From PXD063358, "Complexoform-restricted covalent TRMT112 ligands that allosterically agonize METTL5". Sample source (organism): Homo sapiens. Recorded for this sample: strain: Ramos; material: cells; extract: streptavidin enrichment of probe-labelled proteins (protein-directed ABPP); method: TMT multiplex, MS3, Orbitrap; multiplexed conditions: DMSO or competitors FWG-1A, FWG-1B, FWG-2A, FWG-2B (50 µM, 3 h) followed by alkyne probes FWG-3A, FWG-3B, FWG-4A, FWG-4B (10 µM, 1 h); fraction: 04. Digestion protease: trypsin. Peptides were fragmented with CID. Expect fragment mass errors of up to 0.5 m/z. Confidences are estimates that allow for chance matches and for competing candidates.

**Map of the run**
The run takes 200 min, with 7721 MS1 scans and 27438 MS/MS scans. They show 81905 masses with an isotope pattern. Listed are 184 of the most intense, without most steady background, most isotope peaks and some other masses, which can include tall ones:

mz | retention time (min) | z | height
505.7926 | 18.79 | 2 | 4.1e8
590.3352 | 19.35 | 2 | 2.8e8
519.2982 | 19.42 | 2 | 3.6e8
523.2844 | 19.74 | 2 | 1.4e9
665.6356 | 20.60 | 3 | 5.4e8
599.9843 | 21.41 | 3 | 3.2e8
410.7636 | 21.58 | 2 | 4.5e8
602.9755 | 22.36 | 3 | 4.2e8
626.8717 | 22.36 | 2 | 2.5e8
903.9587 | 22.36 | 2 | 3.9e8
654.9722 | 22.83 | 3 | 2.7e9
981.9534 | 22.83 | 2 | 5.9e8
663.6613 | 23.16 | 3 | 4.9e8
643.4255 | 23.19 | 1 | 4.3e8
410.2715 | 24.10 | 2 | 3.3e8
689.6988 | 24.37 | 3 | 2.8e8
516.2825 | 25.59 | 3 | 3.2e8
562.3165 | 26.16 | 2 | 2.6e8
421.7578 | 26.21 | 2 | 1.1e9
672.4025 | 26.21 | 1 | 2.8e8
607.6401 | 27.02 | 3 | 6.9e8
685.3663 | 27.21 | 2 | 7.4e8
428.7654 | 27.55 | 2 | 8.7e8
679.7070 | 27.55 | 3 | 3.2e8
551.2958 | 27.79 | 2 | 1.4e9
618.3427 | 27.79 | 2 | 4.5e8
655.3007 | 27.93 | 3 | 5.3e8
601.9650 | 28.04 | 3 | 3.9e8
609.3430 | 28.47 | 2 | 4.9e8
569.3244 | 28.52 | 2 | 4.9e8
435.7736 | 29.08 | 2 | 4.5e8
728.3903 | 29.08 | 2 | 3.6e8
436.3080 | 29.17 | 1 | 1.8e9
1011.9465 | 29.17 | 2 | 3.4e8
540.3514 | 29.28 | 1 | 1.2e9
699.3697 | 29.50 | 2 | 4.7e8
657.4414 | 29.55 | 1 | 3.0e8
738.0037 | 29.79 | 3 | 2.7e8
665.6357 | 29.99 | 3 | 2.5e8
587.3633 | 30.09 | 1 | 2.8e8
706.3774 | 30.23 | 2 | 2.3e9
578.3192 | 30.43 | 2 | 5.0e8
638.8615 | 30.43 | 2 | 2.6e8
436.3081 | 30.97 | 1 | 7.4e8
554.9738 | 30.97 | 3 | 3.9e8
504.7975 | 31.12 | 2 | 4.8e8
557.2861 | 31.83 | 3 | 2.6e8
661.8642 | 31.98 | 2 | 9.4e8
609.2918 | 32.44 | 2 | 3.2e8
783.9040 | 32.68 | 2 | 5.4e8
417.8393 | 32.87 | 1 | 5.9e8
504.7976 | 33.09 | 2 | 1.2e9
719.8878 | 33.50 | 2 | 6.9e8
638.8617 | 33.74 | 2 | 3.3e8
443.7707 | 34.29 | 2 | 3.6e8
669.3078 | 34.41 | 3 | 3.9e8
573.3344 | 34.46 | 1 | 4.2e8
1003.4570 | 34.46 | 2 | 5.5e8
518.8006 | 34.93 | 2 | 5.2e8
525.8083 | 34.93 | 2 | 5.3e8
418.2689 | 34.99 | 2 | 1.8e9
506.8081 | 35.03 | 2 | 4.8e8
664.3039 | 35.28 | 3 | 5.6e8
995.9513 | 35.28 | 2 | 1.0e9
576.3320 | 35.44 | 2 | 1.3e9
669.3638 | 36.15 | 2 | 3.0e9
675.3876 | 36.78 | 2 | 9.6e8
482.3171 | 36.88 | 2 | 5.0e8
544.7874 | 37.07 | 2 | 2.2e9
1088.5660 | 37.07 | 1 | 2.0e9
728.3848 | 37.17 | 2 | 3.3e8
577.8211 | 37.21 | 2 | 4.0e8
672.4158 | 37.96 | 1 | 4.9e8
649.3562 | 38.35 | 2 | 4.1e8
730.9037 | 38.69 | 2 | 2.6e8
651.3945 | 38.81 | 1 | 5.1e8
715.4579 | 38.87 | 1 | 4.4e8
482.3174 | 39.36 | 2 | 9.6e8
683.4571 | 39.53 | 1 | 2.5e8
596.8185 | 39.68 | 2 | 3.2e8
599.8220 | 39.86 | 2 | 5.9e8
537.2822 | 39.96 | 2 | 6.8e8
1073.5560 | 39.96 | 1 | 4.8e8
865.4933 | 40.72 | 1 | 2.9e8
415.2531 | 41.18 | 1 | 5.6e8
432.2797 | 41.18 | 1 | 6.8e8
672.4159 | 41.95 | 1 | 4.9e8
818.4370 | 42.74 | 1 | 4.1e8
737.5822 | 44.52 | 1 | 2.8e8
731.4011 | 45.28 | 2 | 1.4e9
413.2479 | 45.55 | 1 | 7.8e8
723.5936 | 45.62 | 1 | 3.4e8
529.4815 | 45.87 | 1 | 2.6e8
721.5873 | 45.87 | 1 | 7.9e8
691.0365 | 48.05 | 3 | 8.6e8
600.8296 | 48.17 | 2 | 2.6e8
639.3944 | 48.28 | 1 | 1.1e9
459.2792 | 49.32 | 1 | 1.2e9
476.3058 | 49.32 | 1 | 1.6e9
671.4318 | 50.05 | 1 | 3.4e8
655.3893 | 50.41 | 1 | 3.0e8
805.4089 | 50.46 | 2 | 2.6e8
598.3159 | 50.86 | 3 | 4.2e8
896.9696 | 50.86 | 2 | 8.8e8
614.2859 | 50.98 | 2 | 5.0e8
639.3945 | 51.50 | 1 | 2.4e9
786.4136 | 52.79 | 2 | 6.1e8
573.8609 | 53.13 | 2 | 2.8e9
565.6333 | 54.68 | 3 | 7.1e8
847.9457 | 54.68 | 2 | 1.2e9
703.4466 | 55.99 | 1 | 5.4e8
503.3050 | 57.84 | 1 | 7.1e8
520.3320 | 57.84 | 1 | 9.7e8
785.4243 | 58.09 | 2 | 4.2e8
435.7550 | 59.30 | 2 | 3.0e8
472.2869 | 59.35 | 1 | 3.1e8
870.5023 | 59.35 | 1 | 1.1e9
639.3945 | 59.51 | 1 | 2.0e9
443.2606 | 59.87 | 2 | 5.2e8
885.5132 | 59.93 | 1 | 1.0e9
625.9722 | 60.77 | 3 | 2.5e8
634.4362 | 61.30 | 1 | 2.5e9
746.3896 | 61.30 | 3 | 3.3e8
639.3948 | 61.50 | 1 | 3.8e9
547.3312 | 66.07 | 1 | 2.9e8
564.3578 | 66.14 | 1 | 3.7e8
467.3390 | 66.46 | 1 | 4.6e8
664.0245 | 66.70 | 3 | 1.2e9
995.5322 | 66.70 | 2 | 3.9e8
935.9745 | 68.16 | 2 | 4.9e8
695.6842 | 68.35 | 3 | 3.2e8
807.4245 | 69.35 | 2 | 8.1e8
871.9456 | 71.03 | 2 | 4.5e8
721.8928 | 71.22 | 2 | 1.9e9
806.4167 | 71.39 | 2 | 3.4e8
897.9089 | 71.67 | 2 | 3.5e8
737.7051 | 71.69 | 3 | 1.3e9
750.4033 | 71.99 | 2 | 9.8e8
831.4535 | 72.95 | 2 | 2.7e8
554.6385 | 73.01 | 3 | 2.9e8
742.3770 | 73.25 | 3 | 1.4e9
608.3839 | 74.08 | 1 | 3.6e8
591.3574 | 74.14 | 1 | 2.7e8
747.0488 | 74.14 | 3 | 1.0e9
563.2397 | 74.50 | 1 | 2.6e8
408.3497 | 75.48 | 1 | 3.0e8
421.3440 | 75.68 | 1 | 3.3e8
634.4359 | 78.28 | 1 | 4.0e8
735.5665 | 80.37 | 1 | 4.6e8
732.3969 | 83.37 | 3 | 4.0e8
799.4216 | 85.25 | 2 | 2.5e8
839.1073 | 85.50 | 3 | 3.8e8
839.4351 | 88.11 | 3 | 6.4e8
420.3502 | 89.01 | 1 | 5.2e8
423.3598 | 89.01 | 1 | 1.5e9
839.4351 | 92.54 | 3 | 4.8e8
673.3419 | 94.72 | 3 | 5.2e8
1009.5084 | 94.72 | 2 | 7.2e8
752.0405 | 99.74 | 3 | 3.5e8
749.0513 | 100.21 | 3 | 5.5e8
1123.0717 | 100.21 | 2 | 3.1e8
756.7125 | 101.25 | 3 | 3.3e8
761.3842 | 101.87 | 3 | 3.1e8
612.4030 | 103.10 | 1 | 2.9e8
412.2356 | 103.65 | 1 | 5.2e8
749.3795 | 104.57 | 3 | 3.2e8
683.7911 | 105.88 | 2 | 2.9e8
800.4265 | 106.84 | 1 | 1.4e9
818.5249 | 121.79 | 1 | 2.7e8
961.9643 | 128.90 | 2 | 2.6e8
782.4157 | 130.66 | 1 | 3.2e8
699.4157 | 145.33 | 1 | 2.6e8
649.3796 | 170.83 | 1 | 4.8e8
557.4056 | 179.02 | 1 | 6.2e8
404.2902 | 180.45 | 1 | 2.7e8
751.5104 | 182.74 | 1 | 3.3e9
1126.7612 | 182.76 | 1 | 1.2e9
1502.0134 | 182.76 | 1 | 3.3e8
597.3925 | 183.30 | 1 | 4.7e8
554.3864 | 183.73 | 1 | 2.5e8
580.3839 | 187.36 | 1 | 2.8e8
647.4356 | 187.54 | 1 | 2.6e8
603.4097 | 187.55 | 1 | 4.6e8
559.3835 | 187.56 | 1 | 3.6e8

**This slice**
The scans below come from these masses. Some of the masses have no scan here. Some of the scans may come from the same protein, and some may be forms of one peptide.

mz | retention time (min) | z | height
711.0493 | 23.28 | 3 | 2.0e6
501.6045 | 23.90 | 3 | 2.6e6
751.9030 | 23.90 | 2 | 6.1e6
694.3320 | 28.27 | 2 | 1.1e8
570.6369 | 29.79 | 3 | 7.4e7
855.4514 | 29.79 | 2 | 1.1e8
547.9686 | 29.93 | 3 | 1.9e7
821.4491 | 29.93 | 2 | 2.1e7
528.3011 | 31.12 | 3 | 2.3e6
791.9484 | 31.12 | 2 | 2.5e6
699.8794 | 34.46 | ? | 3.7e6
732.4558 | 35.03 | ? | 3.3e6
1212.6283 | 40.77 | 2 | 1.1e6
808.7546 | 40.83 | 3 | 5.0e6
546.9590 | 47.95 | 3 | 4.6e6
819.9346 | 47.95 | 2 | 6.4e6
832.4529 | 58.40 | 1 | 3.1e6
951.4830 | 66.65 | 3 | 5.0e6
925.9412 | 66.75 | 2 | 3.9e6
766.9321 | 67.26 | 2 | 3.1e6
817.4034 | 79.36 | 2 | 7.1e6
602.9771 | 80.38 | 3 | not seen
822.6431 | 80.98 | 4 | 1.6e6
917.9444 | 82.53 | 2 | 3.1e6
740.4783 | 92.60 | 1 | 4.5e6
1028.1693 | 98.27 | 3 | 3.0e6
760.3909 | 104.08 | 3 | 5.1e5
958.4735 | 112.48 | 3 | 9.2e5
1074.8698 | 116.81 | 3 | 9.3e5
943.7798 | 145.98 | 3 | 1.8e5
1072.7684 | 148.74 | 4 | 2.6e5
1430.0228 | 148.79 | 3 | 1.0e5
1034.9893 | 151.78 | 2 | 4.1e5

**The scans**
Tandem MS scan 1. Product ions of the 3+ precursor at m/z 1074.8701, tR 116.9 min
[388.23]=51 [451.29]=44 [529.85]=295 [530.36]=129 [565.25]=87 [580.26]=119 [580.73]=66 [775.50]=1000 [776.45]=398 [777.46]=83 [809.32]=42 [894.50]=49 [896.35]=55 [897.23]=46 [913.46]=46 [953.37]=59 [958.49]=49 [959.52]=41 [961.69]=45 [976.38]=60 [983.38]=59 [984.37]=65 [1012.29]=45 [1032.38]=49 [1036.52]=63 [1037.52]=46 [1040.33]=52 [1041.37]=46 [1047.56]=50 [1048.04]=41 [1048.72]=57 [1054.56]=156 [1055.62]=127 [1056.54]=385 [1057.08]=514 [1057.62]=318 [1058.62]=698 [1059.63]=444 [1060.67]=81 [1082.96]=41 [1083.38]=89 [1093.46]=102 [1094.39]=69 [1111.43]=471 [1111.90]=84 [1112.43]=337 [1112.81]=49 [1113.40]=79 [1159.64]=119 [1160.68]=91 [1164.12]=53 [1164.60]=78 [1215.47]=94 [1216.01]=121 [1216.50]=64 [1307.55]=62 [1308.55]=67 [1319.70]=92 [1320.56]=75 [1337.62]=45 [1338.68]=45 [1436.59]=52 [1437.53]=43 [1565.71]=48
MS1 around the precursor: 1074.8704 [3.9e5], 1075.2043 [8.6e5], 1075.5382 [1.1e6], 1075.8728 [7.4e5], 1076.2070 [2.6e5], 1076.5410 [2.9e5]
Peak annotations: y4 (775.50); y7 (1058.62); y18^2 (1057.08); b10 (1111.43); y7 M+1 (1059.63); y4 M+1 (776.45); y7^2 (529.85); y8^2 (580.26); y8 (1159.64); b10-18 (1093.46); b24-18^2 (1215.47); y8 M+1 (1160.68); y2 (565.25); y20-18^2 or y20-17^2 (1111.90); y21^2 (1164.60); b10-18 M+1 (1094.39); b12 (1307.55); b8 (983.38); b7 (896.35); b9 (1040.33); b13 (1436.59); y4^2 (388.23); y18-18^2 (1047.56); b20^2 (1032.38); y16^2 (958.49); y6 (961.69); y1 (451.29); b13 M+1 (1437.53)
Candidates, best first:
- VEFDEEFSGAPVEGAGEEALTPSVPINK[+304.2071] (prob. 90%)
Source protein: DNA topoisomerase 2-beta (TOP2B, Q02880)

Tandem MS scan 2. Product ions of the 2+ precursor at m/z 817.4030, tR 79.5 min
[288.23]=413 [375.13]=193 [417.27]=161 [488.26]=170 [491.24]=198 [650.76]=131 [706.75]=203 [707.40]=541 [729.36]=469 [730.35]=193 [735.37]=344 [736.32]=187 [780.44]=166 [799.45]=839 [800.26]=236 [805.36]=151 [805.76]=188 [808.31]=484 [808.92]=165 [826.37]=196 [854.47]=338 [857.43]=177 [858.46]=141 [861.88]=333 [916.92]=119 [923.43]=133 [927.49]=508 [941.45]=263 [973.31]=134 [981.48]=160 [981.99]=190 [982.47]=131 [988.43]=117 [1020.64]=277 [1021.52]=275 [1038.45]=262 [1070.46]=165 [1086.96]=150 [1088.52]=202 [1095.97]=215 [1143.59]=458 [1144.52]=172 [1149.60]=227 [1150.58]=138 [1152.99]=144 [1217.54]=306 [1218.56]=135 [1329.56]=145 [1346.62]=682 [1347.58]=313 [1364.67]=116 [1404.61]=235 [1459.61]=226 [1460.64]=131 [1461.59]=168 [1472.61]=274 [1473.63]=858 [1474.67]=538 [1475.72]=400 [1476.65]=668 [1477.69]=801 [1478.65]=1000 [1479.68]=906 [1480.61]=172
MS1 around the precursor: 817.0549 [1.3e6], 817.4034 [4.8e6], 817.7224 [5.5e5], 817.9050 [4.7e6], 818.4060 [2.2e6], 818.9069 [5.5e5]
Peak annotations: b9 (1346.62); b4 (707.40); y7 (927.49); parent-18^2 (808.31); y9 (1143.59); y2 (288.23); b5 (854.47); b9 M+1 (1347.58); b8 (1217.54); b6 (941.45); b10 (1459.61); b7 (1088.52); b2 (491.24); y9 M+1 (1144.52); y6 (780.44); b7-18 (1070.46); y3 (417.27); b8 M+1 (1218.56); b6-18 (923.43); b10 M+1 (1460.64)
Candidates, best first:
- [+304.2071]-GESEFSFEELR (prob. 99%)
Source protein: Mitotic checkpoint serine/threonine-protein kinase BUB1 (BUB1, O43683)

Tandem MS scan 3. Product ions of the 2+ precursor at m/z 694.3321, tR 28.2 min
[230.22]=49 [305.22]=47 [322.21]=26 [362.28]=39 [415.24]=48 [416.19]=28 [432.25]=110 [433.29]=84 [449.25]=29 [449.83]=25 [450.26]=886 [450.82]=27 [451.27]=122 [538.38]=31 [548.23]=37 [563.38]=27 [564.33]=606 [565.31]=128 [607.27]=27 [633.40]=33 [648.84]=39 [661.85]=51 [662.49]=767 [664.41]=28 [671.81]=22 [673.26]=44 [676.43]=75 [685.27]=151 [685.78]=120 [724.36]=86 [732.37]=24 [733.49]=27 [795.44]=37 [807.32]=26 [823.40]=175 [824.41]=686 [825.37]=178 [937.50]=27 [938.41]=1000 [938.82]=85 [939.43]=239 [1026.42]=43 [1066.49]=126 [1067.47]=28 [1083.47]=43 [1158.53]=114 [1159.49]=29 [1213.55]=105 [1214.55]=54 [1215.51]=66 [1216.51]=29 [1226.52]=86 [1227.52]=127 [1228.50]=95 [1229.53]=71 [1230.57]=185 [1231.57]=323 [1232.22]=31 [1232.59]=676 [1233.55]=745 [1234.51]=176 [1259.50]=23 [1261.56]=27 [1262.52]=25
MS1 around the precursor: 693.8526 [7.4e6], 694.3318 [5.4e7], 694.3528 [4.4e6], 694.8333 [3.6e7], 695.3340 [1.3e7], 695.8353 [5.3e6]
Peak annotations: b6 (938.41); y3 (450.26); y6 (824.41); b3 (564.33); y7 (939.43); y6 M+1 (825.37); b5 (823.40); parent-18^2 (685.27); y4 (565.31); b7 (1066.49); y3-18 (432.25); b8 (1213.55); b4 (724.36); b8 M+1 (1214.55); y2-17 (305.22); y8 (1026.42); b1 (362.28); y4-17 (548.23); a5 (795.44); b2 (449.25); y5 (664.41); b7 M+1 (1067.47); y2 (322.21); y6-17 (807.32)
Candidates, best first:
- [+304.2071]-GSDC[+57.0215]VDQFR (prob. 99%)
Source protein: Mitochondrial intermembrane space import and assembly protein 40 (CHCHD4, Q8N4Q1)

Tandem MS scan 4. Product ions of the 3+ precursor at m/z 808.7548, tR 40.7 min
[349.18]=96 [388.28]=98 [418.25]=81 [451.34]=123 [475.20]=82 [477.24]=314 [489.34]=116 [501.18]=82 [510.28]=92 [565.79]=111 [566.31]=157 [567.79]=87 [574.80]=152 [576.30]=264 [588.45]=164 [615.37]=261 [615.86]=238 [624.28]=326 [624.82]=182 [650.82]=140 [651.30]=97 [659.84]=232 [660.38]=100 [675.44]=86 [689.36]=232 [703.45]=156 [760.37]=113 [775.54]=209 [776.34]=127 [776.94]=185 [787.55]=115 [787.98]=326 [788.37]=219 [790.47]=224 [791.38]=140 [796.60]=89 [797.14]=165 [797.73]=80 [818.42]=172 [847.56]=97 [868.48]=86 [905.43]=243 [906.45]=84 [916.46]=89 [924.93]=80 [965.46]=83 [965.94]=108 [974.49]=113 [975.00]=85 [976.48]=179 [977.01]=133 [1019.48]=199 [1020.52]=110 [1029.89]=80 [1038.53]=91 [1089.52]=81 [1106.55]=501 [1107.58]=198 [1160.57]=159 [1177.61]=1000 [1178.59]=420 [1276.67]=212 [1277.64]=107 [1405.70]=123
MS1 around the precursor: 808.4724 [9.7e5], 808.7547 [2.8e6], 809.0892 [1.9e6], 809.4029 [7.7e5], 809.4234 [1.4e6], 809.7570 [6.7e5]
Peak annotations: y11 (1177.61); y10 (1106.55); y11 M+1 (1178.59); b8^2 (624.28); y4 (477.24); y5 (576.30); y8 (905.43); y6 (689.36); b9^2 (659.84); y12 (1276.67); y9 or b6 (1019.48); y10 M+1 (1107.58); y15^2 (976.48); y7 (818.42); y11-17 (1160.57); y13^2 or b10^2 (703.45); b7^2 (574.80); b9-18^2 (650.82); y13 or b10 (1405.70); b15^2 (974.49); b11^2 (760.37); y12 M+1 (1277.64); y3 (349.18); y9^2 or b6^2 (510.28); b16^2 (1038.53); b13^2 (868.48); y8 M+1 (906.45); b15-18^2 (965.46); b14^2 (924.93)
Candidates, best first:
- TEELNK[+304.2071]EVASNSELVQSSR (prob. 99%)
Source protein: Keratin, type I cytoskeletal 16 (KRT16, P08779) (or a close relative), a common contaminant

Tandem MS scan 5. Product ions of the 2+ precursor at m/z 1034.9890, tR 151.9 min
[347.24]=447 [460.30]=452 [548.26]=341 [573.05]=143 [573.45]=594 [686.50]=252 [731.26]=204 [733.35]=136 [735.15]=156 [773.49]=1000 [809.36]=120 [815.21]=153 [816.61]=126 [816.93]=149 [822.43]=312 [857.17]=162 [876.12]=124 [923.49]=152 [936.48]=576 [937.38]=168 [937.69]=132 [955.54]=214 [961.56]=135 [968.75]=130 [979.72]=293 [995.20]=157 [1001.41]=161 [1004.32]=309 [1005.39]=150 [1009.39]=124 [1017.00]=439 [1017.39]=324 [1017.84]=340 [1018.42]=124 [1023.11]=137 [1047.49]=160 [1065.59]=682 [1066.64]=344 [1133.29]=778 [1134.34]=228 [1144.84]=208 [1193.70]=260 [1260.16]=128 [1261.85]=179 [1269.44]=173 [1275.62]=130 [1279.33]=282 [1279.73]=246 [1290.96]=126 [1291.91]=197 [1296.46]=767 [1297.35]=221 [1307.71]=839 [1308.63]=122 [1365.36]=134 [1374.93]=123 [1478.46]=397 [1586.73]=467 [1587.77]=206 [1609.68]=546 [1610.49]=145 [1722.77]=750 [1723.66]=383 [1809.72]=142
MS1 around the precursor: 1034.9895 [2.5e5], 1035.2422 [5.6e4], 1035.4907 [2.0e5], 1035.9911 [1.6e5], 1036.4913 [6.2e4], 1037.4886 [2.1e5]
Peak annotations: -
Candidates, best first: no confident match

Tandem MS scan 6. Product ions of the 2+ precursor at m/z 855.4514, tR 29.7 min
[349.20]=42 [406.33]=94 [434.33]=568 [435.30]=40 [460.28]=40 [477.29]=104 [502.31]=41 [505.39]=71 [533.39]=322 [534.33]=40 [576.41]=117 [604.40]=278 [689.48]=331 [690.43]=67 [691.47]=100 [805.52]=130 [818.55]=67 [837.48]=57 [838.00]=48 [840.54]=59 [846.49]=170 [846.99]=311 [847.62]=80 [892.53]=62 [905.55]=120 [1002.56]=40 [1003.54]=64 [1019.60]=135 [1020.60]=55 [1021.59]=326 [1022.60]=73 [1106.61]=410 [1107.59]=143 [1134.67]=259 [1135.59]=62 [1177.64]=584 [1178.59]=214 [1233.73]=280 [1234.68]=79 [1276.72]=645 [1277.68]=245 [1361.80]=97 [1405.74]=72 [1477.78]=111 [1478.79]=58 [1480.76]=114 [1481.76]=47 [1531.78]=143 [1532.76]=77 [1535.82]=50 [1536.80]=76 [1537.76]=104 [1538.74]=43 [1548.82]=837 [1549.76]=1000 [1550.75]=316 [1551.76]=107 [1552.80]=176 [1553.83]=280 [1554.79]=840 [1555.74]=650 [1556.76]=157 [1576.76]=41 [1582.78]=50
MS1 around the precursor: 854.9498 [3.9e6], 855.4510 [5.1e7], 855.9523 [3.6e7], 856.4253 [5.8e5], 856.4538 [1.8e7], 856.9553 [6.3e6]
Compared with scan 4, the neutral mass is about 714.35 Da lighter. Shared peaks include scan 4's y3, y4, y6, y7, y8, y10, y11 and y12.
Peak annotations: y12 (1276.72); y11 (1177.64); b1 (434.33); y10 (1106.61); y6 (689.48); b7 (1021.59); b2 (533.39); b9 (1233.73); b3 (604.40); b8 (1134.67); y12 M+1 (1277.68); y11 M+1 (1178.59); parent-18^2 (846.49); y10 M+1 (1107.59); y9 (1019.60); b5 (805.52); y8 (905.55); y5 or a3 (576.41); y4 (477.29); b4 (691.47); b10 (1361.80); a1 (406.33); b9 M+1 (1234.68); b7 M+1 (1022.60); a2 (505.39); y6 M+1 (690.43); y7 (818.55); b7-18 (1003.54); b6 (892.53); b8 M+1 (1135.59); y9 M+1 (1020.60); b12 (1535.82); y3 (349.20); y9-17 (1002.56); y4-17 (460.28); b2 M+1 (534.33); b1 M+1 (435.30)
Candidates, best first:
- [+304.2071]-EVASNSELVQSSR (prob. 99%)
Source protein: Keratin, type I cytoskeletal 16 (KRT16, P08779) (or a close relative), a common contaminant

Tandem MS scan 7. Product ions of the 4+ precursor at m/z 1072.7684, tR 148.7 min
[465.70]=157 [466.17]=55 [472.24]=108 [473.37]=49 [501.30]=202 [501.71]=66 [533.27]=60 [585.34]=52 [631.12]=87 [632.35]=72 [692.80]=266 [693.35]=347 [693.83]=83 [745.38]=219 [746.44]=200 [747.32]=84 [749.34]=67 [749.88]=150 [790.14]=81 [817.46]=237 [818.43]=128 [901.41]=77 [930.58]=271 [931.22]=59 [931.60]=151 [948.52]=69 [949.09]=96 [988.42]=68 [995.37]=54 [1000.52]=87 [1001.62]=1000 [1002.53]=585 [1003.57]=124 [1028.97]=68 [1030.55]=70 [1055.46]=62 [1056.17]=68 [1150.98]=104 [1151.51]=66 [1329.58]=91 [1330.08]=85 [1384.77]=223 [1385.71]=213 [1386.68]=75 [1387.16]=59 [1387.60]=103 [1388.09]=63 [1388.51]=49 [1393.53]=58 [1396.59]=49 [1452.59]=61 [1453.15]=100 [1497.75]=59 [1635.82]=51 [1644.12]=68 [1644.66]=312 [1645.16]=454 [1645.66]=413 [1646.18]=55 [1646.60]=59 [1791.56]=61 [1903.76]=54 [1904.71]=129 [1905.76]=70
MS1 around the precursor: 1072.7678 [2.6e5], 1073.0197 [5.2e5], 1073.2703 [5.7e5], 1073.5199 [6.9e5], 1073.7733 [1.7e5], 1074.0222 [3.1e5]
Peak annotations: b8 (1001.62); b8 M+1 (1002.53); y29^2 (1644.66); b7 (930.58); y12^2 (692.80); b6 (817.46); y12 (1384.77); y6 (745.38); y12 M+1 (1385.71); b8^2 (501.30); b7^2 (465.70); b6 M+1 (818.43); y4 (472.24); y20^2 (1150.98); b25^2 (1453.15); y23^2 (1329.58); y8 (901.41); y9 (1030.55); y17^2 (948.52); y18^2 (1028.97); y13^2 (749.34); b2 (533.27); y13 (1497.75); y5 (585.34)
Candidates, best first:
- [+304.2071]-EVVGGALAPSDSEDPFLDEC[+57.0215]PSDVLPEQEGVC[+57.0215]LPLSR (prob. 99%)
Source protein: Fanconi anemia core complex-associated protein 100 (FAAP100, Q0VG06)

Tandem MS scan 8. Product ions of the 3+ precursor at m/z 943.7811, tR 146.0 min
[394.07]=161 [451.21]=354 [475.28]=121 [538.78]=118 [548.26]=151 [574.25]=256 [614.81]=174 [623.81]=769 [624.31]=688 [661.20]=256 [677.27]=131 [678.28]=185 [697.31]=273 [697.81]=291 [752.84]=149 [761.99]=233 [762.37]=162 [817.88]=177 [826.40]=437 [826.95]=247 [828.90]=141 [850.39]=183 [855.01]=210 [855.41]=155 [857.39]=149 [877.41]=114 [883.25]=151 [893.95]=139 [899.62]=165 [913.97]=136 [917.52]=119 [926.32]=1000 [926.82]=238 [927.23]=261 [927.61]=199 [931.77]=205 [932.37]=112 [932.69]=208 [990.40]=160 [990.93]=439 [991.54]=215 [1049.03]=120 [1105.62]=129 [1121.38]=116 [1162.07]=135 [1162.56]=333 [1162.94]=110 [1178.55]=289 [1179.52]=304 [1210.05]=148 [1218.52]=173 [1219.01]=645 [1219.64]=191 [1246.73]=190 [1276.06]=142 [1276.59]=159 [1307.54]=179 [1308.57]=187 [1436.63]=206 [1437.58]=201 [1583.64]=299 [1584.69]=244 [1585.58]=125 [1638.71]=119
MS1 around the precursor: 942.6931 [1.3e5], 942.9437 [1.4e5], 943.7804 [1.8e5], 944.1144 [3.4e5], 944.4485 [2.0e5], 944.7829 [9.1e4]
Peak annotations: b10^2 (623.81); b21^2 (1219.01); b17^2 (990.93); b13^2 (826.40); y14 (1583.64); y11 (1178.55); b11^2 (697.31); b9^2 (574.25); y14 M+1 (1584.69); b12^2 (761.99); b14^2 (855.01); y13 (1436.63); y13 M+1 (1437.58); b10 (1246.73); y7 (850.39); y12 (1307.54); y3 (394.07); b22^2 (1276.59); b2 (548.26); b20^2 (1162.07); b19^2 (1105.62); b8^2 (538.78); y10 (1121.38)
Candidates, best first:
- DK[+304.2071]PSGDTAAVFEEGGDVDDLLDM[+15.9949]I (prob. 98%)
Source protein: X-ray repair cross-complementing protein 5 (XRCC5, P13010)

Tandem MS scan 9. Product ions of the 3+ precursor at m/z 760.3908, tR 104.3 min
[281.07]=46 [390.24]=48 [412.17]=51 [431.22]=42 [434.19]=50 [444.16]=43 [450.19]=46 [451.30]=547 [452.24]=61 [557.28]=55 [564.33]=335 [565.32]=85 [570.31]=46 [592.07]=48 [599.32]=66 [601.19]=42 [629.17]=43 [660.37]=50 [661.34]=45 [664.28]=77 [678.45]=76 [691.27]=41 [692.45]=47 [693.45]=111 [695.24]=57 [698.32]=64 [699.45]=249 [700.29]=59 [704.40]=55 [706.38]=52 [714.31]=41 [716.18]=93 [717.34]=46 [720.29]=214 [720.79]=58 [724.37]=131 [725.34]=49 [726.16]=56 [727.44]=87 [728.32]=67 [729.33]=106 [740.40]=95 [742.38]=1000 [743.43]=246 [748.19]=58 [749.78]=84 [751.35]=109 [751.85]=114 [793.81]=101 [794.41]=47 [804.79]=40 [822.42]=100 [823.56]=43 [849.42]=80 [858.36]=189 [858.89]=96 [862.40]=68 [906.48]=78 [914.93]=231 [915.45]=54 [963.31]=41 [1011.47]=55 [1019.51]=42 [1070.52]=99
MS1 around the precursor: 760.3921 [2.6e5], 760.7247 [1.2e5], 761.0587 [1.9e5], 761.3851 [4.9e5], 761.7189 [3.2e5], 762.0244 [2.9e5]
Peak annotations: y1 (451.30); y2 (564.33); b13^2 (914.93); b10-18^2 (720.29); b12^2 (858.36); y3 (693.45); b4 (751.35); b10^2 (729.33); b11^2 (793.81); y4 (822.42); y2 M+1 (565.32); b12-18^2 (849.42); b5-18 (862.40); y1 M+1 (452.24); y4 M+1 (823.56)
Candidates, best first:
- [+304.2071]-AFLDEDDM[+15.9949]SLEEIK[+304.2071] (prob. 90%)
Source protein: Ankyrin repeat and LEM domain-containing protein 2 (ANKLE2, Q86XL3)

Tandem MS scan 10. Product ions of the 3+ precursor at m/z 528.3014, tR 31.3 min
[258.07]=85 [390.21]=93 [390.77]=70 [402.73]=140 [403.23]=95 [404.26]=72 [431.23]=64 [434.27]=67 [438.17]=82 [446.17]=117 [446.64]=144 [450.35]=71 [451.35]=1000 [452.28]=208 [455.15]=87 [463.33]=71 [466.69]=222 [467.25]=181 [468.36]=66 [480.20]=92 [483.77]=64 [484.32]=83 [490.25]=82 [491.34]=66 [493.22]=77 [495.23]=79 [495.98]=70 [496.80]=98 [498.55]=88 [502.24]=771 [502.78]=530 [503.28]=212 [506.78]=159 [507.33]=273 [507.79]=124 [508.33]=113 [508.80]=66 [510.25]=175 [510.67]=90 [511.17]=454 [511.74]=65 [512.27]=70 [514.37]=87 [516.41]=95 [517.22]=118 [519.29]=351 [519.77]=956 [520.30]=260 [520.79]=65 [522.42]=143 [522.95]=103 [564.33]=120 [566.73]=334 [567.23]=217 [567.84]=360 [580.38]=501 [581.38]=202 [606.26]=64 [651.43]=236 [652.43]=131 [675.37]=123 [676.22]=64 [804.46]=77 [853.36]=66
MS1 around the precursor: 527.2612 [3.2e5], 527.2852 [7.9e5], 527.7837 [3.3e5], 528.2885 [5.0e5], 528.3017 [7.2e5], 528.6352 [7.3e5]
Peak annotations: y1 (451.35); b6^2 (502.24); y2 (580.38); b7^2 (566.73); y3 (651.43); b5^2 (466.69); y1 M+1 (452.28); y2 M+1 (581.38); parent-18^3 (522.42); b4^2 (402.73); y3 M+1 (652.43); b3 (675.37); y4^2 (390.21); y5^2 (455.15); b4 (804.46); b3 M+1 (676.22)
Candidates, best first:
- [+304.2071]-ELQEQAEK[+304.2071] (prob. 99%)
Source protein: Deubiquitinating protein VCPIP1 (VCPIP1, Q96JH7)

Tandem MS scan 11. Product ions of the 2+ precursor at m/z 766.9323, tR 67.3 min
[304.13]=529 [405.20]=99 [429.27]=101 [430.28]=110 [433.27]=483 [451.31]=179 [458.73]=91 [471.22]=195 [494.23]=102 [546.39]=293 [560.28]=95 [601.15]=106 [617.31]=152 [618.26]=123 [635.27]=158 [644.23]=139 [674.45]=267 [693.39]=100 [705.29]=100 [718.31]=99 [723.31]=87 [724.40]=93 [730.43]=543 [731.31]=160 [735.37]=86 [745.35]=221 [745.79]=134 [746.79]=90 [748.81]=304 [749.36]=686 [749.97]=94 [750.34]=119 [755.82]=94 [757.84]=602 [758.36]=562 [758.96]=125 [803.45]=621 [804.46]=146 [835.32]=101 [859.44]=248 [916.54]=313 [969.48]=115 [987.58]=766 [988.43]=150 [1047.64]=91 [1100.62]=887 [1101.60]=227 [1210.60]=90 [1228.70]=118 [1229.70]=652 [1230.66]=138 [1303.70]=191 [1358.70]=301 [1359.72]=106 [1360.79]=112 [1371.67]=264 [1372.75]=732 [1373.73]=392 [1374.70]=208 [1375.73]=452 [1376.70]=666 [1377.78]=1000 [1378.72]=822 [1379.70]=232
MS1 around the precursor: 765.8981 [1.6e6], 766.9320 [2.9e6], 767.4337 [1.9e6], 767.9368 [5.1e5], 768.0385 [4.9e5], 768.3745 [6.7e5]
Peak annotations: y9 (1100.62); y8 or b6 (987.58); b8 (1229.70); b4 (803.45); parent-18^2 (757.84); y6 (730.43); y2 (304.13); b1 or y3 (433.27); b5 (916.54); b9 (1358.70); b2 (546.39); b3 (674.45); y7 (859.44); y9 M+1 (1101.60); y6 M+1 (731.31); y5 (617.31); b4 M+1 (804.46); b8 M+1 (1230.66); y8-18 or b6-18 (969.48); y7^2 (430.28); b9 M+1 (1359.72); y8^2 (494.23); a1 (405.20)
Candidates, best first:
- [+304.2071]-QLQELALEER (prob. 99%)
Source protein: Peptide chain release factor 1, mitochondrial (MTRF1, O75570)

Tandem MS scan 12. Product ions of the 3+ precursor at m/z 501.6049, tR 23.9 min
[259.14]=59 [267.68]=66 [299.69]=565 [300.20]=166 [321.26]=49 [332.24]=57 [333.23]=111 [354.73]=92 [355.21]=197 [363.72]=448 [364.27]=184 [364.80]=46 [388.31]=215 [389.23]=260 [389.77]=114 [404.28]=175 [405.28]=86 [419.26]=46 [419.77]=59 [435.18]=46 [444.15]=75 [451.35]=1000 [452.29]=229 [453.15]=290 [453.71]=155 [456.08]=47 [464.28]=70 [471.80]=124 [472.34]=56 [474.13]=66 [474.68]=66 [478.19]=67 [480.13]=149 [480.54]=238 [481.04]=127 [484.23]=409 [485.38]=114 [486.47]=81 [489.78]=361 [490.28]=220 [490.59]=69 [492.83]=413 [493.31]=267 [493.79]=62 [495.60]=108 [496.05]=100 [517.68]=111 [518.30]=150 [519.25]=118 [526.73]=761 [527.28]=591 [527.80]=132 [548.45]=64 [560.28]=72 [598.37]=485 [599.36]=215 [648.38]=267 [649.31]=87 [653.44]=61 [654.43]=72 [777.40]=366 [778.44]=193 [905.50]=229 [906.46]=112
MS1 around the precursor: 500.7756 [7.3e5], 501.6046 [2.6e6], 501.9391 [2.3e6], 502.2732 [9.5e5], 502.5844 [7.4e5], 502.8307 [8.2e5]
Peak annotations: y1 (451.35); b6^2 (526.73); y2^2 (299.69); y2 (598.37); y3^2 (363.72); y5^2 (492.83); b4 (777.40); b3 (648.38); b4^2 (389.23); y1 M+1 (452.29); b5 (905.50); y2 M+1 (599.36); b4 M+1 (778.44); b1 (404.28); b5^2 (453.71); b5 M+1 (906.46); parent-18^3 (495.60); b3 M+1 (649.31); y4-18^2 (419.26)
Candidates, best first:
- [+304.2071]-VDEEQM[+15.9949]K[+304.2071] (prob. 99%)
Source protein: X-ray repair cross-complementing protein 5 (XRCC5, P13010)

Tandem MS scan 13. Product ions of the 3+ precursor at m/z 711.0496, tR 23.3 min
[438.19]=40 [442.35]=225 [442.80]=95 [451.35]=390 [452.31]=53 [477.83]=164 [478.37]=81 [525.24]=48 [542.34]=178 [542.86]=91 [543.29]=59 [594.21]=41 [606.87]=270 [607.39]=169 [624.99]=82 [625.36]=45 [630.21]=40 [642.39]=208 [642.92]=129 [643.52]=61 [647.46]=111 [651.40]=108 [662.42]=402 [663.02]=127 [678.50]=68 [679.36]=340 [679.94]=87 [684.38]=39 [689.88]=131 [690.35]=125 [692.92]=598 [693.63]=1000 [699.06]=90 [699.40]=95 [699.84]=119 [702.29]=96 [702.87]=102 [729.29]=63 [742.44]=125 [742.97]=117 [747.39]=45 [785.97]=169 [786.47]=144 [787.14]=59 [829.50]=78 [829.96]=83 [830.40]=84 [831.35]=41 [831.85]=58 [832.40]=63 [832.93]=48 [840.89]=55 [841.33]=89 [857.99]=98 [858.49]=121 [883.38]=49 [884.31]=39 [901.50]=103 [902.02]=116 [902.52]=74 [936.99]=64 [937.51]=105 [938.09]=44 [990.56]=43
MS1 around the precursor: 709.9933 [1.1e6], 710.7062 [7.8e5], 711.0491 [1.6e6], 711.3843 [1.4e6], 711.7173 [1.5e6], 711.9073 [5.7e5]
Peak annotations: y7^2 (692.92); y1 (451.35); y2^2 (442.35); y9^2 (785.97); y8^2 (742.44); y11^2 (858.49); y12^2 (901.50); b13^2 (624.99); y10^2 (829.50); y13^2 (936.99); b8-18 (729.29); b14^2 (840.89); y1 M+1 (452.31); b8 (747.39); b7-18 (630.21)
Candidates, best first:
- EEASGSSVTAEEAK[+304.2071]K[+304.2071] (prob. 99%)
Source protein: X-ray repair cross-complementing protein 5 (XRCC5, P13010)

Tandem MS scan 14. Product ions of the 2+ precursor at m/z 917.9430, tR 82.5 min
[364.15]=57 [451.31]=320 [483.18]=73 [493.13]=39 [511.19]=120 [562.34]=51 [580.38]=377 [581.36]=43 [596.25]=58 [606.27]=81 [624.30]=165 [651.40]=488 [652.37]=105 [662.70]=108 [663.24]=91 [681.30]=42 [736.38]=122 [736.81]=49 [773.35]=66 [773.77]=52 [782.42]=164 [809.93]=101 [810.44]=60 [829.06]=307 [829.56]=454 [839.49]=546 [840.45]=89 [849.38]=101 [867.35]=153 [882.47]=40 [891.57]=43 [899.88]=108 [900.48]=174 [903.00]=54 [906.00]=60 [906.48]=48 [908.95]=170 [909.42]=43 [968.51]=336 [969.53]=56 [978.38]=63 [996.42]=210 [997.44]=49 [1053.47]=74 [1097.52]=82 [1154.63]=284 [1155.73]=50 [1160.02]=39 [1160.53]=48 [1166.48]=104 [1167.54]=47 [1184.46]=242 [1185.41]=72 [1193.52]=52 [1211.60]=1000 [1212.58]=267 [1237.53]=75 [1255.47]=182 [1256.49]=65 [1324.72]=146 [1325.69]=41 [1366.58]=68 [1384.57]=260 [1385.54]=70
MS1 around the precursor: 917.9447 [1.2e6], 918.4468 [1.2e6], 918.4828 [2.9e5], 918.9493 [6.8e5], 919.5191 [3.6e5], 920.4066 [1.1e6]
Peak annotations: y9 (1211.60); y5 (839.49); y3 (651.40); y2 (580.38); y6 (968.51); y1 (451.31); y8 (1154.63); y9 M+1 (1212.58); b13 (1384.57); b11 (1184.46); b9 (996.42); b12 (1255.47); parent-18^2 (908.95); b5 (624.30); y4 (782.42); b8 (867.35); y10 (1324.72); y11^2 (736.38); b4 (511.19); y10^2 (662.70); y3 M+1 (652.37); b11-18 (1166.48); y12^2 (809.93); b8-18 (849.38); b6-18 (663.24); y5 M+1 (840.45); y7 (1097.52); b5-18 (606.27); b12-18 (1237.53); b10 (1053.47); a4 (483.18); b11 M+1 (1185.41); b13 M+1 (1385.54); b13-18 (1366.58); b12 M+1 (1256.49); b9-18 (978.38); a5 (596.25); b3 (364.15); y6 M+1 (969.53); y9-18 (1193.52); y2-18 (562.34); y8 M+1 (1155.73); b9 M+1 (997.44); b11-18 M+1 (1167.54); y2 M+1 (581.36); b6 (681.30); y10 M+1 (1325.69); b4-18 (493.13)
Candidates, best first:
- TDFFIGGEEGMAEK[+304.2071] (prob. 99%)
Source protein: Nuclear migration protein nudC (NUDC, Q9Y266)

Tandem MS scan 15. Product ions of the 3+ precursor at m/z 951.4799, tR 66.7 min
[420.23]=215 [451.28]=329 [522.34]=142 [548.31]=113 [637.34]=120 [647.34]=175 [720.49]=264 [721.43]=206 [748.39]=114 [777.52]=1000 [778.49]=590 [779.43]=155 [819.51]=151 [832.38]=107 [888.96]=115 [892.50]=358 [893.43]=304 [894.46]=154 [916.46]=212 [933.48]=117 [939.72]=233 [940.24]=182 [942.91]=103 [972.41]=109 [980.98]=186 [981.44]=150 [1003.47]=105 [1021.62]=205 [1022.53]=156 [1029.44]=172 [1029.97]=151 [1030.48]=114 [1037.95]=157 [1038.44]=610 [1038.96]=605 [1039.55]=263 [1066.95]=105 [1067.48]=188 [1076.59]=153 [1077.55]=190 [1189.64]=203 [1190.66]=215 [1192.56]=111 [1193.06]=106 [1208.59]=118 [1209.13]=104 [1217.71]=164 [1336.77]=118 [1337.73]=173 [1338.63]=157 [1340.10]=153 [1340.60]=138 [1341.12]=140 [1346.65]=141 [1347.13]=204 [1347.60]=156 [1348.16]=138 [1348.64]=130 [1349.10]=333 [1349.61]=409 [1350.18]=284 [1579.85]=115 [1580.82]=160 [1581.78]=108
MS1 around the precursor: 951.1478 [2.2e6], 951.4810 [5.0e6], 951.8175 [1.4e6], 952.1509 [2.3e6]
Peak annotations: y5 (777.52); b15^2 (1038.44); y5 M+1 (778.49); y6 (892.50); y1 (451.28); y4 (720.49); b1 (420.23); b13^2 (916.46); y7 (1021.62); b8 (1189.64); b16^2 (1067.48); b14^2 (980.98); b3 (647.34); b15-18^2 (1029.44); y7 M+1 (1022.53); b7 (1076.59); b5 (819.51); y2 (522.34); y9^2 (637.34); b9 (1336.77); y13^2 (888.96); b11 (1579.85); b4 (748.39); b2 (548.31); b19-18^2 (1192.56); y12^2 (832.38)
Candidates, best first:
- [+304.2071]-DQVTAQEIFQDN[+0.9840]HEDGPTAK[+304.2071] (prob. 90%)
Source protein: X-ray repair cross-complementing protein 5 (XRCC5, P13010)

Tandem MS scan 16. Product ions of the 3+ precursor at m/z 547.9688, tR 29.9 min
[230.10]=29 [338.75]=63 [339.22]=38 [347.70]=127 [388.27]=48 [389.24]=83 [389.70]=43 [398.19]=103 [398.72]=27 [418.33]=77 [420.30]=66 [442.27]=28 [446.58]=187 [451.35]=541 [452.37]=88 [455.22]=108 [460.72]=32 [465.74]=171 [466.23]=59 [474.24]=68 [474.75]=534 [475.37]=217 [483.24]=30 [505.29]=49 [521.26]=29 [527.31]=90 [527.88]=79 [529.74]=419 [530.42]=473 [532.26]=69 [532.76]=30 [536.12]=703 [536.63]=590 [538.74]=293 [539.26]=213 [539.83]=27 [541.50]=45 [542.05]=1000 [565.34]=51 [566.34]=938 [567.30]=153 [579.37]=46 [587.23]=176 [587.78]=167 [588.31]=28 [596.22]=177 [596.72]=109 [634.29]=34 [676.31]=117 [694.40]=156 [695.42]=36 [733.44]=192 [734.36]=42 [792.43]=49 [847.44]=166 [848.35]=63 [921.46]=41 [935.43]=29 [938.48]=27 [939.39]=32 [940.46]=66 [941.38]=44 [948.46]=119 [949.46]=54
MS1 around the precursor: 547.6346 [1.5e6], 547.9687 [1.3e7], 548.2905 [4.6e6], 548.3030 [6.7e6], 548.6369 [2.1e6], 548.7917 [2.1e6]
Peak annotations: parent-18^3 (542.05); y2 (566.34); y1 (451.35); b6^2 (474.75); b7-18^2 (529.74); b7^2 (538.74); b4 (733.44); b8^2 (596.22); b6-18^2 (465.74); b8-18^2 or b8-17^2 (587.78); b5 (847.44); y3 (694.40); y2 M+1 (567.30); y3^2 (347.70); b6 (948.46); y3-18 (676.31); y5^2 (455.22); y4^2 (398.19); y1 M+1 (452.37); y4-18^2 (389.24); b1 (418.33); b5 M+1 (848.35); b6 M+1 (949.46); b4 M+1 (734.36); y3 M+1 (695.42)
Candidates, best first:
- [+304.2071]-LEGENTQDK[+304.2071] (prob. 99%)
Source protein: Staphylococcal nuclease domain-containing protein 1 (SND1, Q7KZF4)

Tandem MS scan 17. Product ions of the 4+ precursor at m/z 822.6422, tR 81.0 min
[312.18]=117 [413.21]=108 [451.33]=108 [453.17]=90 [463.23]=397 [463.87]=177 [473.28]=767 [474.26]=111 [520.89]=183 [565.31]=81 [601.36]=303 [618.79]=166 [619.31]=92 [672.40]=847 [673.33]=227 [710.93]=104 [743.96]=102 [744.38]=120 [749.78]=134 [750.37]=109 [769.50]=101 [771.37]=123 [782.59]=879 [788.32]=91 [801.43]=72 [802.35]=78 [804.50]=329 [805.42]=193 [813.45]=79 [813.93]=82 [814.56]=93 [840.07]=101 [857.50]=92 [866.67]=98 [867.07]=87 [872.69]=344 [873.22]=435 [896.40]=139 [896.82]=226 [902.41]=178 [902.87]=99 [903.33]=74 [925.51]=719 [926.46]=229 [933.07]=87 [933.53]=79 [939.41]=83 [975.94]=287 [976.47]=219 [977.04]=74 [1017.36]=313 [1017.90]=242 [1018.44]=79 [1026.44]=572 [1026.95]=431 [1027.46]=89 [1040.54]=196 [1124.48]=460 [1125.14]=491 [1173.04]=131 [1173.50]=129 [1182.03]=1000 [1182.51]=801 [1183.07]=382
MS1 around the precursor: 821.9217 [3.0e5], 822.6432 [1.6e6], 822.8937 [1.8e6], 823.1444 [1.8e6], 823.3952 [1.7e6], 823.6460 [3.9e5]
Peak annotations: -
Candidates, best first: no reliable match

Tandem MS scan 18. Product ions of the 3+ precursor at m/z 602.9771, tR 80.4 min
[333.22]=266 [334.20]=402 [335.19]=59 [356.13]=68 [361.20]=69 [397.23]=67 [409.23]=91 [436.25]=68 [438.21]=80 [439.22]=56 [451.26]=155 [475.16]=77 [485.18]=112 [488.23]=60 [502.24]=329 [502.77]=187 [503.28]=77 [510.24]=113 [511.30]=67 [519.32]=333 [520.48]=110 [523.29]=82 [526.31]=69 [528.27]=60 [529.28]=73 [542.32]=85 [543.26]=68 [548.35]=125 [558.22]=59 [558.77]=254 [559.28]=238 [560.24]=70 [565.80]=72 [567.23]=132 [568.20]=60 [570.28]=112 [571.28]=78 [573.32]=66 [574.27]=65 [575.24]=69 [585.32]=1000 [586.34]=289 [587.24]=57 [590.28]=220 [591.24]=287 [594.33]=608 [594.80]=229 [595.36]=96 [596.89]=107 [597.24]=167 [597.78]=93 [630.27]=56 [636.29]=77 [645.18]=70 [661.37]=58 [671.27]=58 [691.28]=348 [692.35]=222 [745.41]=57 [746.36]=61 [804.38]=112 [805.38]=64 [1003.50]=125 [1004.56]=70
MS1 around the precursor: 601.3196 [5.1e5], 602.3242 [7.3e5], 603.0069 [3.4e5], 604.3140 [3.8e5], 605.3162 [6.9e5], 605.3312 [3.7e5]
Peak annotations: y5 (691.28); b2 (519.32); b6^2 (502.24); b7^2 (558.77); y4 (590.28); parent-18^3 (597.24); b6 (1003.50); y6 (804.38); b2 M+1 (520.48); y3 (475.16); b6 M+1 (1004.56); y2 (361.20); y6 M+1 (805.38); b4 (745.41)
Candidates, best first:
- [+304.2071]-TIPEEELTDNWR (prob. 99%)
Source protein: Separin (ESPL1, Q14674)

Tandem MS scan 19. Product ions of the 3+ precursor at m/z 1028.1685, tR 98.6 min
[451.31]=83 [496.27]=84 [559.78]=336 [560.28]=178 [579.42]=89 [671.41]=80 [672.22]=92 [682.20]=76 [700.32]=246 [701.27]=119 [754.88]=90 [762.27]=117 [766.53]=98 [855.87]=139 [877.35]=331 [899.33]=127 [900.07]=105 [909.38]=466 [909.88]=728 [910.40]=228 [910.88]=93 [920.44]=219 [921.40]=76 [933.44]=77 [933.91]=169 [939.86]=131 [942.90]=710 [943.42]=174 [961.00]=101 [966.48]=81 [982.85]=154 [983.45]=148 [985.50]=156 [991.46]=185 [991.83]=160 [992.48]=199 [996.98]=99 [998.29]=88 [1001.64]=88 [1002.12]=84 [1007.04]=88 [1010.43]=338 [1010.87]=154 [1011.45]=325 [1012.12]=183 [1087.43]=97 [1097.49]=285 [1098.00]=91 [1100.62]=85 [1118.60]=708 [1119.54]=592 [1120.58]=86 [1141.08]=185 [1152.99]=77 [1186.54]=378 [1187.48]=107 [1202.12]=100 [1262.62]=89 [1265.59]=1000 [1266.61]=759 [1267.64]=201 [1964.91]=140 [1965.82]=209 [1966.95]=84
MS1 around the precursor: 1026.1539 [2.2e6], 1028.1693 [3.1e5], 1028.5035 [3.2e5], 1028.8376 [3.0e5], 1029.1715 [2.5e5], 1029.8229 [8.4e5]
Peak annotations: b8 (1265.59); b8 M+1 (1266.61); y15^2 (909.88); y8 (1118.60); y8 M+1 (1119.54); y8^2 (559.78); y6 (920.44); b15 M+1 (1965.82); b14^2 (933.91); b15^2 (982.85); b15 (1964.91); y3 (579.42); y8-18 (1100.62); y1 (451.31); y16^2 (966.48); b9^2 (682.20); y6 M+1 (921.40)
Candidates, best first:
- [+304.2071]-EFNLDDNIPEDDSGVPTPEDAGK[+304.2071] (prob. 90%)
Source protein: SAM and SH3 domain-containing protein 3 (SASH3, O75995)

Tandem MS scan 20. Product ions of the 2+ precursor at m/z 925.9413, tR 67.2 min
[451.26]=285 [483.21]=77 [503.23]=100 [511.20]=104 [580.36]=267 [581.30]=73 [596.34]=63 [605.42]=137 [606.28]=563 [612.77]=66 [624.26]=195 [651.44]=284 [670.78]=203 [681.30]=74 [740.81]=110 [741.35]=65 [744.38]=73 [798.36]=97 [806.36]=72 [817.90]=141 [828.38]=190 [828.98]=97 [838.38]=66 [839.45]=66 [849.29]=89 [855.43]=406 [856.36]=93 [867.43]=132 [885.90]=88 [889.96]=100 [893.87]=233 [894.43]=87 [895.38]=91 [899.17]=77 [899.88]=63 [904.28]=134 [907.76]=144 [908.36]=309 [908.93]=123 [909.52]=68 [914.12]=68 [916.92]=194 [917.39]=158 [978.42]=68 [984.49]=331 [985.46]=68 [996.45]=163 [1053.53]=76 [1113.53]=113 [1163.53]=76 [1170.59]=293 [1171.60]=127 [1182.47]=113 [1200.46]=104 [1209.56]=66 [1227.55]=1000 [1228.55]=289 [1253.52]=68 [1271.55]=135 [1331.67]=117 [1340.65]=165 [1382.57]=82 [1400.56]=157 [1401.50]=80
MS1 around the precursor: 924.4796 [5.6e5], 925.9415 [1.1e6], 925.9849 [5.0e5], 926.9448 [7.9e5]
Against scan 14, this peptide measures about 16.00 Da heavier. Shared peaks include that scan's b5, b6, b8, b9, b10, y1, y2 and y3. Shifted by that mass: scan 14's b11 to 1200.46, b12 to 1271.55, b13 to 1400.56, y4 to 798.36, y5 to 855.43.
Peak annotations: y9 (1227.55); b5-18 (606.28); y5 (855.43); y6 (984.49); y8 (1170.59); y9 M+1 (1228.55); y1 (451.26); y3 (651.44); y2 (580.36); y10^2 (670.78); b5 (624.26); parent-18^2 (916.92); y10 (1340.65); b9 (996.45); b13 (1400.56); y12^2 (817.90); b12 (1271.55); b8 (867.43); y8 M+1 (1171.60); b11-18 (1182.47); y7 (1113.53); b11 (1200.46); b4 (511.20); y4 (798.36); y5 M+1 (856.36); b8-18 (849.29); b13-18 (1382.57); b13 M+1 (1401.50); a4 (483.21); b10 (1053.53); b6 (681.30); y11^2 (744.38); y2 M+1 (581.30); b12-18 (1253.52); b9-18 (978.42); y6 M+1 (985.46); y9-18 (1209.56); a8 (839.45); y5-17 (838.38); a5 (596.34)
Candidates, best first:
- TDFFIGGEEGM[+15.9949]AEK[+304.2071] (prob. 99%)
Source protein: Nuclear migration protein nudC (NUDC, Q9Y266)

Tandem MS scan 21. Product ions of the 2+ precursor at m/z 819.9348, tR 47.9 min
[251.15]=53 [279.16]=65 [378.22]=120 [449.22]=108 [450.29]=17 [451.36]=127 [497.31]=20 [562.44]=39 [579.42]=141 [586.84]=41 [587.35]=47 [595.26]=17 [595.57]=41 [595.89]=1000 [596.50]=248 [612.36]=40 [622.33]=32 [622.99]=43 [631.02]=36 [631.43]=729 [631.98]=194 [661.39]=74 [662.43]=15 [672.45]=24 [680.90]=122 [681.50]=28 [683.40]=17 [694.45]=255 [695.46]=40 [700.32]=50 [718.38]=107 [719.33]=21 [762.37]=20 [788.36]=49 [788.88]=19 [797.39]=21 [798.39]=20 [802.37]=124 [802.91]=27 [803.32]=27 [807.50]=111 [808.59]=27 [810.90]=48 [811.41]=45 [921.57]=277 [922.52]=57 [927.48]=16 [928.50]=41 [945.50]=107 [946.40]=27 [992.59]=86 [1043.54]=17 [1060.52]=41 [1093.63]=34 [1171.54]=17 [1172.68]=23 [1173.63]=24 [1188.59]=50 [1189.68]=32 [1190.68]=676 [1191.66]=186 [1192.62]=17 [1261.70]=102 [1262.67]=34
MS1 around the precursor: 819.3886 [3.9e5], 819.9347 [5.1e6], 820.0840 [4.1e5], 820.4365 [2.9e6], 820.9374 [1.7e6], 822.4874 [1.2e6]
Peak annotations: y8^2 (595.89); y9^2 (631.43); y8 (1190.68); y5 (921.57); y3 (694.45); y8 M+1 (1191.66); y2 (579.42); y1 (451.36); y10^2 (680.90); b3 (378.22); y4 (807.50); b4 (449.22); b7 (718.38); b9 (945.50); y9 (1261.70); y6 (992.59); b2 (279.16); y5 M+1 (922.52); a2 (251.15); b7-18 (700.32); b11 (1188.59); b10 (1060.52); b9-17 (928.50); y3 M+1 (695.46); y2-17 (562.44); y7 (1093.63); y9 M+1 (1262.67); b11 M+1 (1189.68); b9 M+1 (946.40); y4 M+1 (808.59); y8-17 (1173.63); y8-18 (1172.68); b7 M+1 (719.33); b4 M+1 (450.29); b10-17 (1043.54); b11-17 (1171.54); b9-18 (927.48)
Candidates, best first:
- DYVAPTANLDQK[+304.2071] (prob. 99%)
Source protein: Staphylococcal nuclease domain-containing protein 1 (SND1, Q7KZF4)

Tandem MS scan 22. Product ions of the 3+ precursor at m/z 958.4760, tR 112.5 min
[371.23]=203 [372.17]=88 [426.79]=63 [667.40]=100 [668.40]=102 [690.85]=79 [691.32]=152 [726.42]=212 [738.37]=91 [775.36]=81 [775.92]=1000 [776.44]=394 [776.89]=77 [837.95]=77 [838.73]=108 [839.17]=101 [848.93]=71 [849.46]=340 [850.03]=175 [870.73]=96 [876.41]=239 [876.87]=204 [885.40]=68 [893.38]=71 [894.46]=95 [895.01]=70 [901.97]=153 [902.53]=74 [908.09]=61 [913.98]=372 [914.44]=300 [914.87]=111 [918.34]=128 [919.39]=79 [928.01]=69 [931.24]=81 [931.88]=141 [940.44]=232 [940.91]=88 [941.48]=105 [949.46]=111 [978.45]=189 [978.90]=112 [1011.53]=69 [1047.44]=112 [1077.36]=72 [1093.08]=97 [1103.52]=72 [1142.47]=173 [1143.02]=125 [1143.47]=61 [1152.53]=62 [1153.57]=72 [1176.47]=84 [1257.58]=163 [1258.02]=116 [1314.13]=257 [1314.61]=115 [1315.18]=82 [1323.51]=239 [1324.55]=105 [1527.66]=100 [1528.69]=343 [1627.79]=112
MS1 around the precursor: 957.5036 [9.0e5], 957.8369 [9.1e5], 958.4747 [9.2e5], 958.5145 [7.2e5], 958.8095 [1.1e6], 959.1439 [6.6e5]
Peak annotations: b10^2 (775.92); b12^2 (913.98); b11^2 (849.46); b20^2 (1314.13); y12 (1323.51); b9^2 (726.42); b13^2 (978.45); b17^2 (1142.47); b19^2 (1257.58); y9 (918.34); y10 (1047.44); b3 (949.46); y12 M+1 (1324.55); b16^2 (1093.08); y11 (1176.47); y9 M+1 (919.39); b8^2 (690.85); b2^2 (426.79)
Candidates, best first:
- [+304.2071]-DK[+304.2071]PSGDTAAVFEEGGDVDDLLD (prob. 99%)
Source protein: X-ray repair cross-complementing protein 5 (XRCC5, P13010)

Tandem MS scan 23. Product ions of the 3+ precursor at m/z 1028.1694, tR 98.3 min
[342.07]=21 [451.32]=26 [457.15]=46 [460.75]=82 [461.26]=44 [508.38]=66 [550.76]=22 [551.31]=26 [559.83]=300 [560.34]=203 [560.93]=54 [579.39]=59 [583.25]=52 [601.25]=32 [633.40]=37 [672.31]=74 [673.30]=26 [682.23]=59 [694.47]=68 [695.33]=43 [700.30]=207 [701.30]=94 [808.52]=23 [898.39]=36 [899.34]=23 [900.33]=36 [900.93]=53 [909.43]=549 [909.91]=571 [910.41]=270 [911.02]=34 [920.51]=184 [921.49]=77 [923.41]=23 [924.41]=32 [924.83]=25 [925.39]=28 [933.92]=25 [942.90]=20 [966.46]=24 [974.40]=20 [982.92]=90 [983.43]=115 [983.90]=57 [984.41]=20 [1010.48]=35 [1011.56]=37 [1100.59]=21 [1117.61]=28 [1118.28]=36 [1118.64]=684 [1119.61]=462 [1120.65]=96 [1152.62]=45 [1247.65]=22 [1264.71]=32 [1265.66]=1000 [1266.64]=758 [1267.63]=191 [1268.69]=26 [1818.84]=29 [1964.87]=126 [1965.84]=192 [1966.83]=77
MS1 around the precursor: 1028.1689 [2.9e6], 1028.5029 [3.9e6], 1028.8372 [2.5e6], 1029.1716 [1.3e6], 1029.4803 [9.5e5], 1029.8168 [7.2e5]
Same precursor as scan 19 and at about the same time. The peaks in common include scan 19's b15, y1, y3, y6, y8, y8^2, y15^2 and y16^2.
Peak annotations: b8 (1265.66); b8 M+1 (1266.64); y8 (1118.64); y15^2 (909.91); y8 M+1 (1119.61); y8^2 (559.83); y6 (920.51); b15 (1964.87); b15^2 (983.43); y6^2 (460.75); y6 M+1 (921.49); y4 (694.47); y2 (508.38); y3 (579.39); b7 (1152.62); b14-18^2 (924.41); y1 (451.32); y16^2 (966.46); b4 (808.52); b5 (923.41); b8-18 (1247.65); y8-18 (1100.59)
Candidates, best first:
- [+304.2071]-EFNLDDNIPEDDSGVPTPEDAGK[+304.2071] (prob. 99%)
Source protein: SAM and SH3 domain-containing protein 3 (SASH3, O75995)

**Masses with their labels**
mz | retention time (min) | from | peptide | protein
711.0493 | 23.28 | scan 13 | EEASGSSVTAEEAK[+304.2071]K[+304.2071] | XRCC5
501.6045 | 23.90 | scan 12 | [+304.2071]-VDEEQM[+15.9949]K[+304.2071] | XRCC5
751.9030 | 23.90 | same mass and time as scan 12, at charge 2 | [+304.2071]-VDEEQM[+15.9949]K[+304.2071] | XRCC5
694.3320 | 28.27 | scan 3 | [+304.2071]-GSDC[+57.0215]VDQFR | CHCHD4
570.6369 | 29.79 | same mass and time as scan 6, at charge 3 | [+304.2071]-EVASNSELVQSSR | KRT16 (or a close relative), a contaminant
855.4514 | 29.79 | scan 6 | [+304.2071]-EVASNSELVQSSR | KRT16 (or a close relative), a contaminant
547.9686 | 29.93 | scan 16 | [+304.2071]-LEGENTQDK[+304.2071] | SND1
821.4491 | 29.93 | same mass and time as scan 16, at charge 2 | [+304.2071]-LEGENTQDK[+304.2071] | SND1
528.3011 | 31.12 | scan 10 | [+304.2071]-ELQEQAEK[+304.2071] | VCPIP1
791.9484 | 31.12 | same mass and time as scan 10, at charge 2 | [+304.2071]-ELQEQAEK[+304.2071] | VCPIP1
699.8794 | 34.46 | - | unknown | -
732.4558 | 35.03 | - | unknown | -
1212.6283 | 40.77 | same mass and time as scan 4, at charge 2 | TEELNK[+304.2071]EVASNSELVQSSR | KRT16 (or a close relative), a contaminant
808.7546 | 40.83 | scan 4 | TEELNK[+304.2071]EVASNSELVQSSR | KRT16 (or a close relative), a contaminant
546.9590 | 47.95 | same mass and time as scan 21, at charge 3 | DYVAPTANLDQK[+304.2071] | SND1
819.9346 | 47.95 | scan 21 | DYVAPTANLDQK[+304.2071] | SND1
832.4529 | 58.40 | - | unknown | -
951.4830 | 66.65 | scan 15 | [+304.2071]-DQVTAQEIFQDN[+0.9840]HEDGPTAK[+304.2071] | XRCC5
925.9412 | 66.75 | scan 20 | TDFFIGGEEGM[+15.9949]AEK[+304.2071] | NUDC
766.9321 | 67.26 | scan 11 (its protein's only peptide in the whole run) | [+304.2071]-QLQELALEER | MTRF1 (rests on one peptide)
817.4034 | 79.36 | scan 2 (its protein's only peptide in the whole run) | [+304.2071]-GESEFSFEELR | BUB1 (rests on one peptide)
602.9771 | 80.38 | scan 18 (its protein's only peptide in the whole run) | [+304.2071]-TIPEEELTDNWR | ESPL1 (rests on one peptide)
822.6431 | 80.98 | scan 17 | unknown | -
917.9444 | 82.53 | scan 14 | TDFFIGGEEGMAEK[+304.2071] | NUDC
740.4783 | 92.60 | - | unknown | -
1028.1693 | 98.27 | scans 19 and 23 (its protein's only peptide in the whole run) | [+304.2071]-EFNLDDNIPEDDSGVPTPEDAGK[+304.2071] | SASH3 (rests on one peptide)
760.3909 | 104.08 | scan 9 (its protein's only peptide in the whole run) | [+304.2071]-AFLDEDDM[+15.9949]SLEEIK[+304.2071] | ANKLE2 (rests on one peptide)
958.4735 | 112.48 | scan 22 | [+304.2071]-DK[+304.2071]PSGDTAAVFEEGGDVDDLLD | XRCC5
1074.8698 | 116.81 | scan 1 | VEFDEEFSGAPVEGAGEEALTPSVPINK[+304.2071] | TOP2B
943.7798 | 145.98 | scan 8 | DK[+304.2071]PSGDTAAVFEEGGDVDDLLDM[+15.9949]I | XRCC5
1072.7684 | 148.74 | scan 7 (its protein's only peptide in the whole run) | [+304.2071]-EVVGGALAPSDSEDPFLDEC[+57.0215]PSDVLPEQEGVC[+57.0215]LPLSR | FAAP100 (rests on one peptide)
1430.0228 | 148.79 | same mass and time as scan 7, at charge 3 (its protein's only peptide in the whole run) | [+304.2071]-EVVGGALAPSDSEDPFLDEC[+57.0215]PSDVLPEQEGVC[+57.0215]LPLSR | FAAP100 (rests on one peptide)
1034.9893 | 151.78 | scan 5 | unknown | -

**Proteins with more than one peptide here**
- Scans 4 and 6: 2 peptides of Keratin, type I cytoskeletal 16 (KRT16, P08779), a common contaminant. These scans cover residues 312-330 of its 473 residues.
- Scans 8, 12, 13, 15 and 22: 5 peptides of X-ray repair cross-complementing protein 5 (XRCC5, P13010). These scans cover residues 326-332, 546-565, 689-703 and 709-732 of its 732 residues.
- Scans 16 and 21: 2 peptides of Staphylococcal nuclease domain-containing protein 1 (SND1, Q7KZF4). These scans cover residues 328-339 and 378-386 of its 910 residues.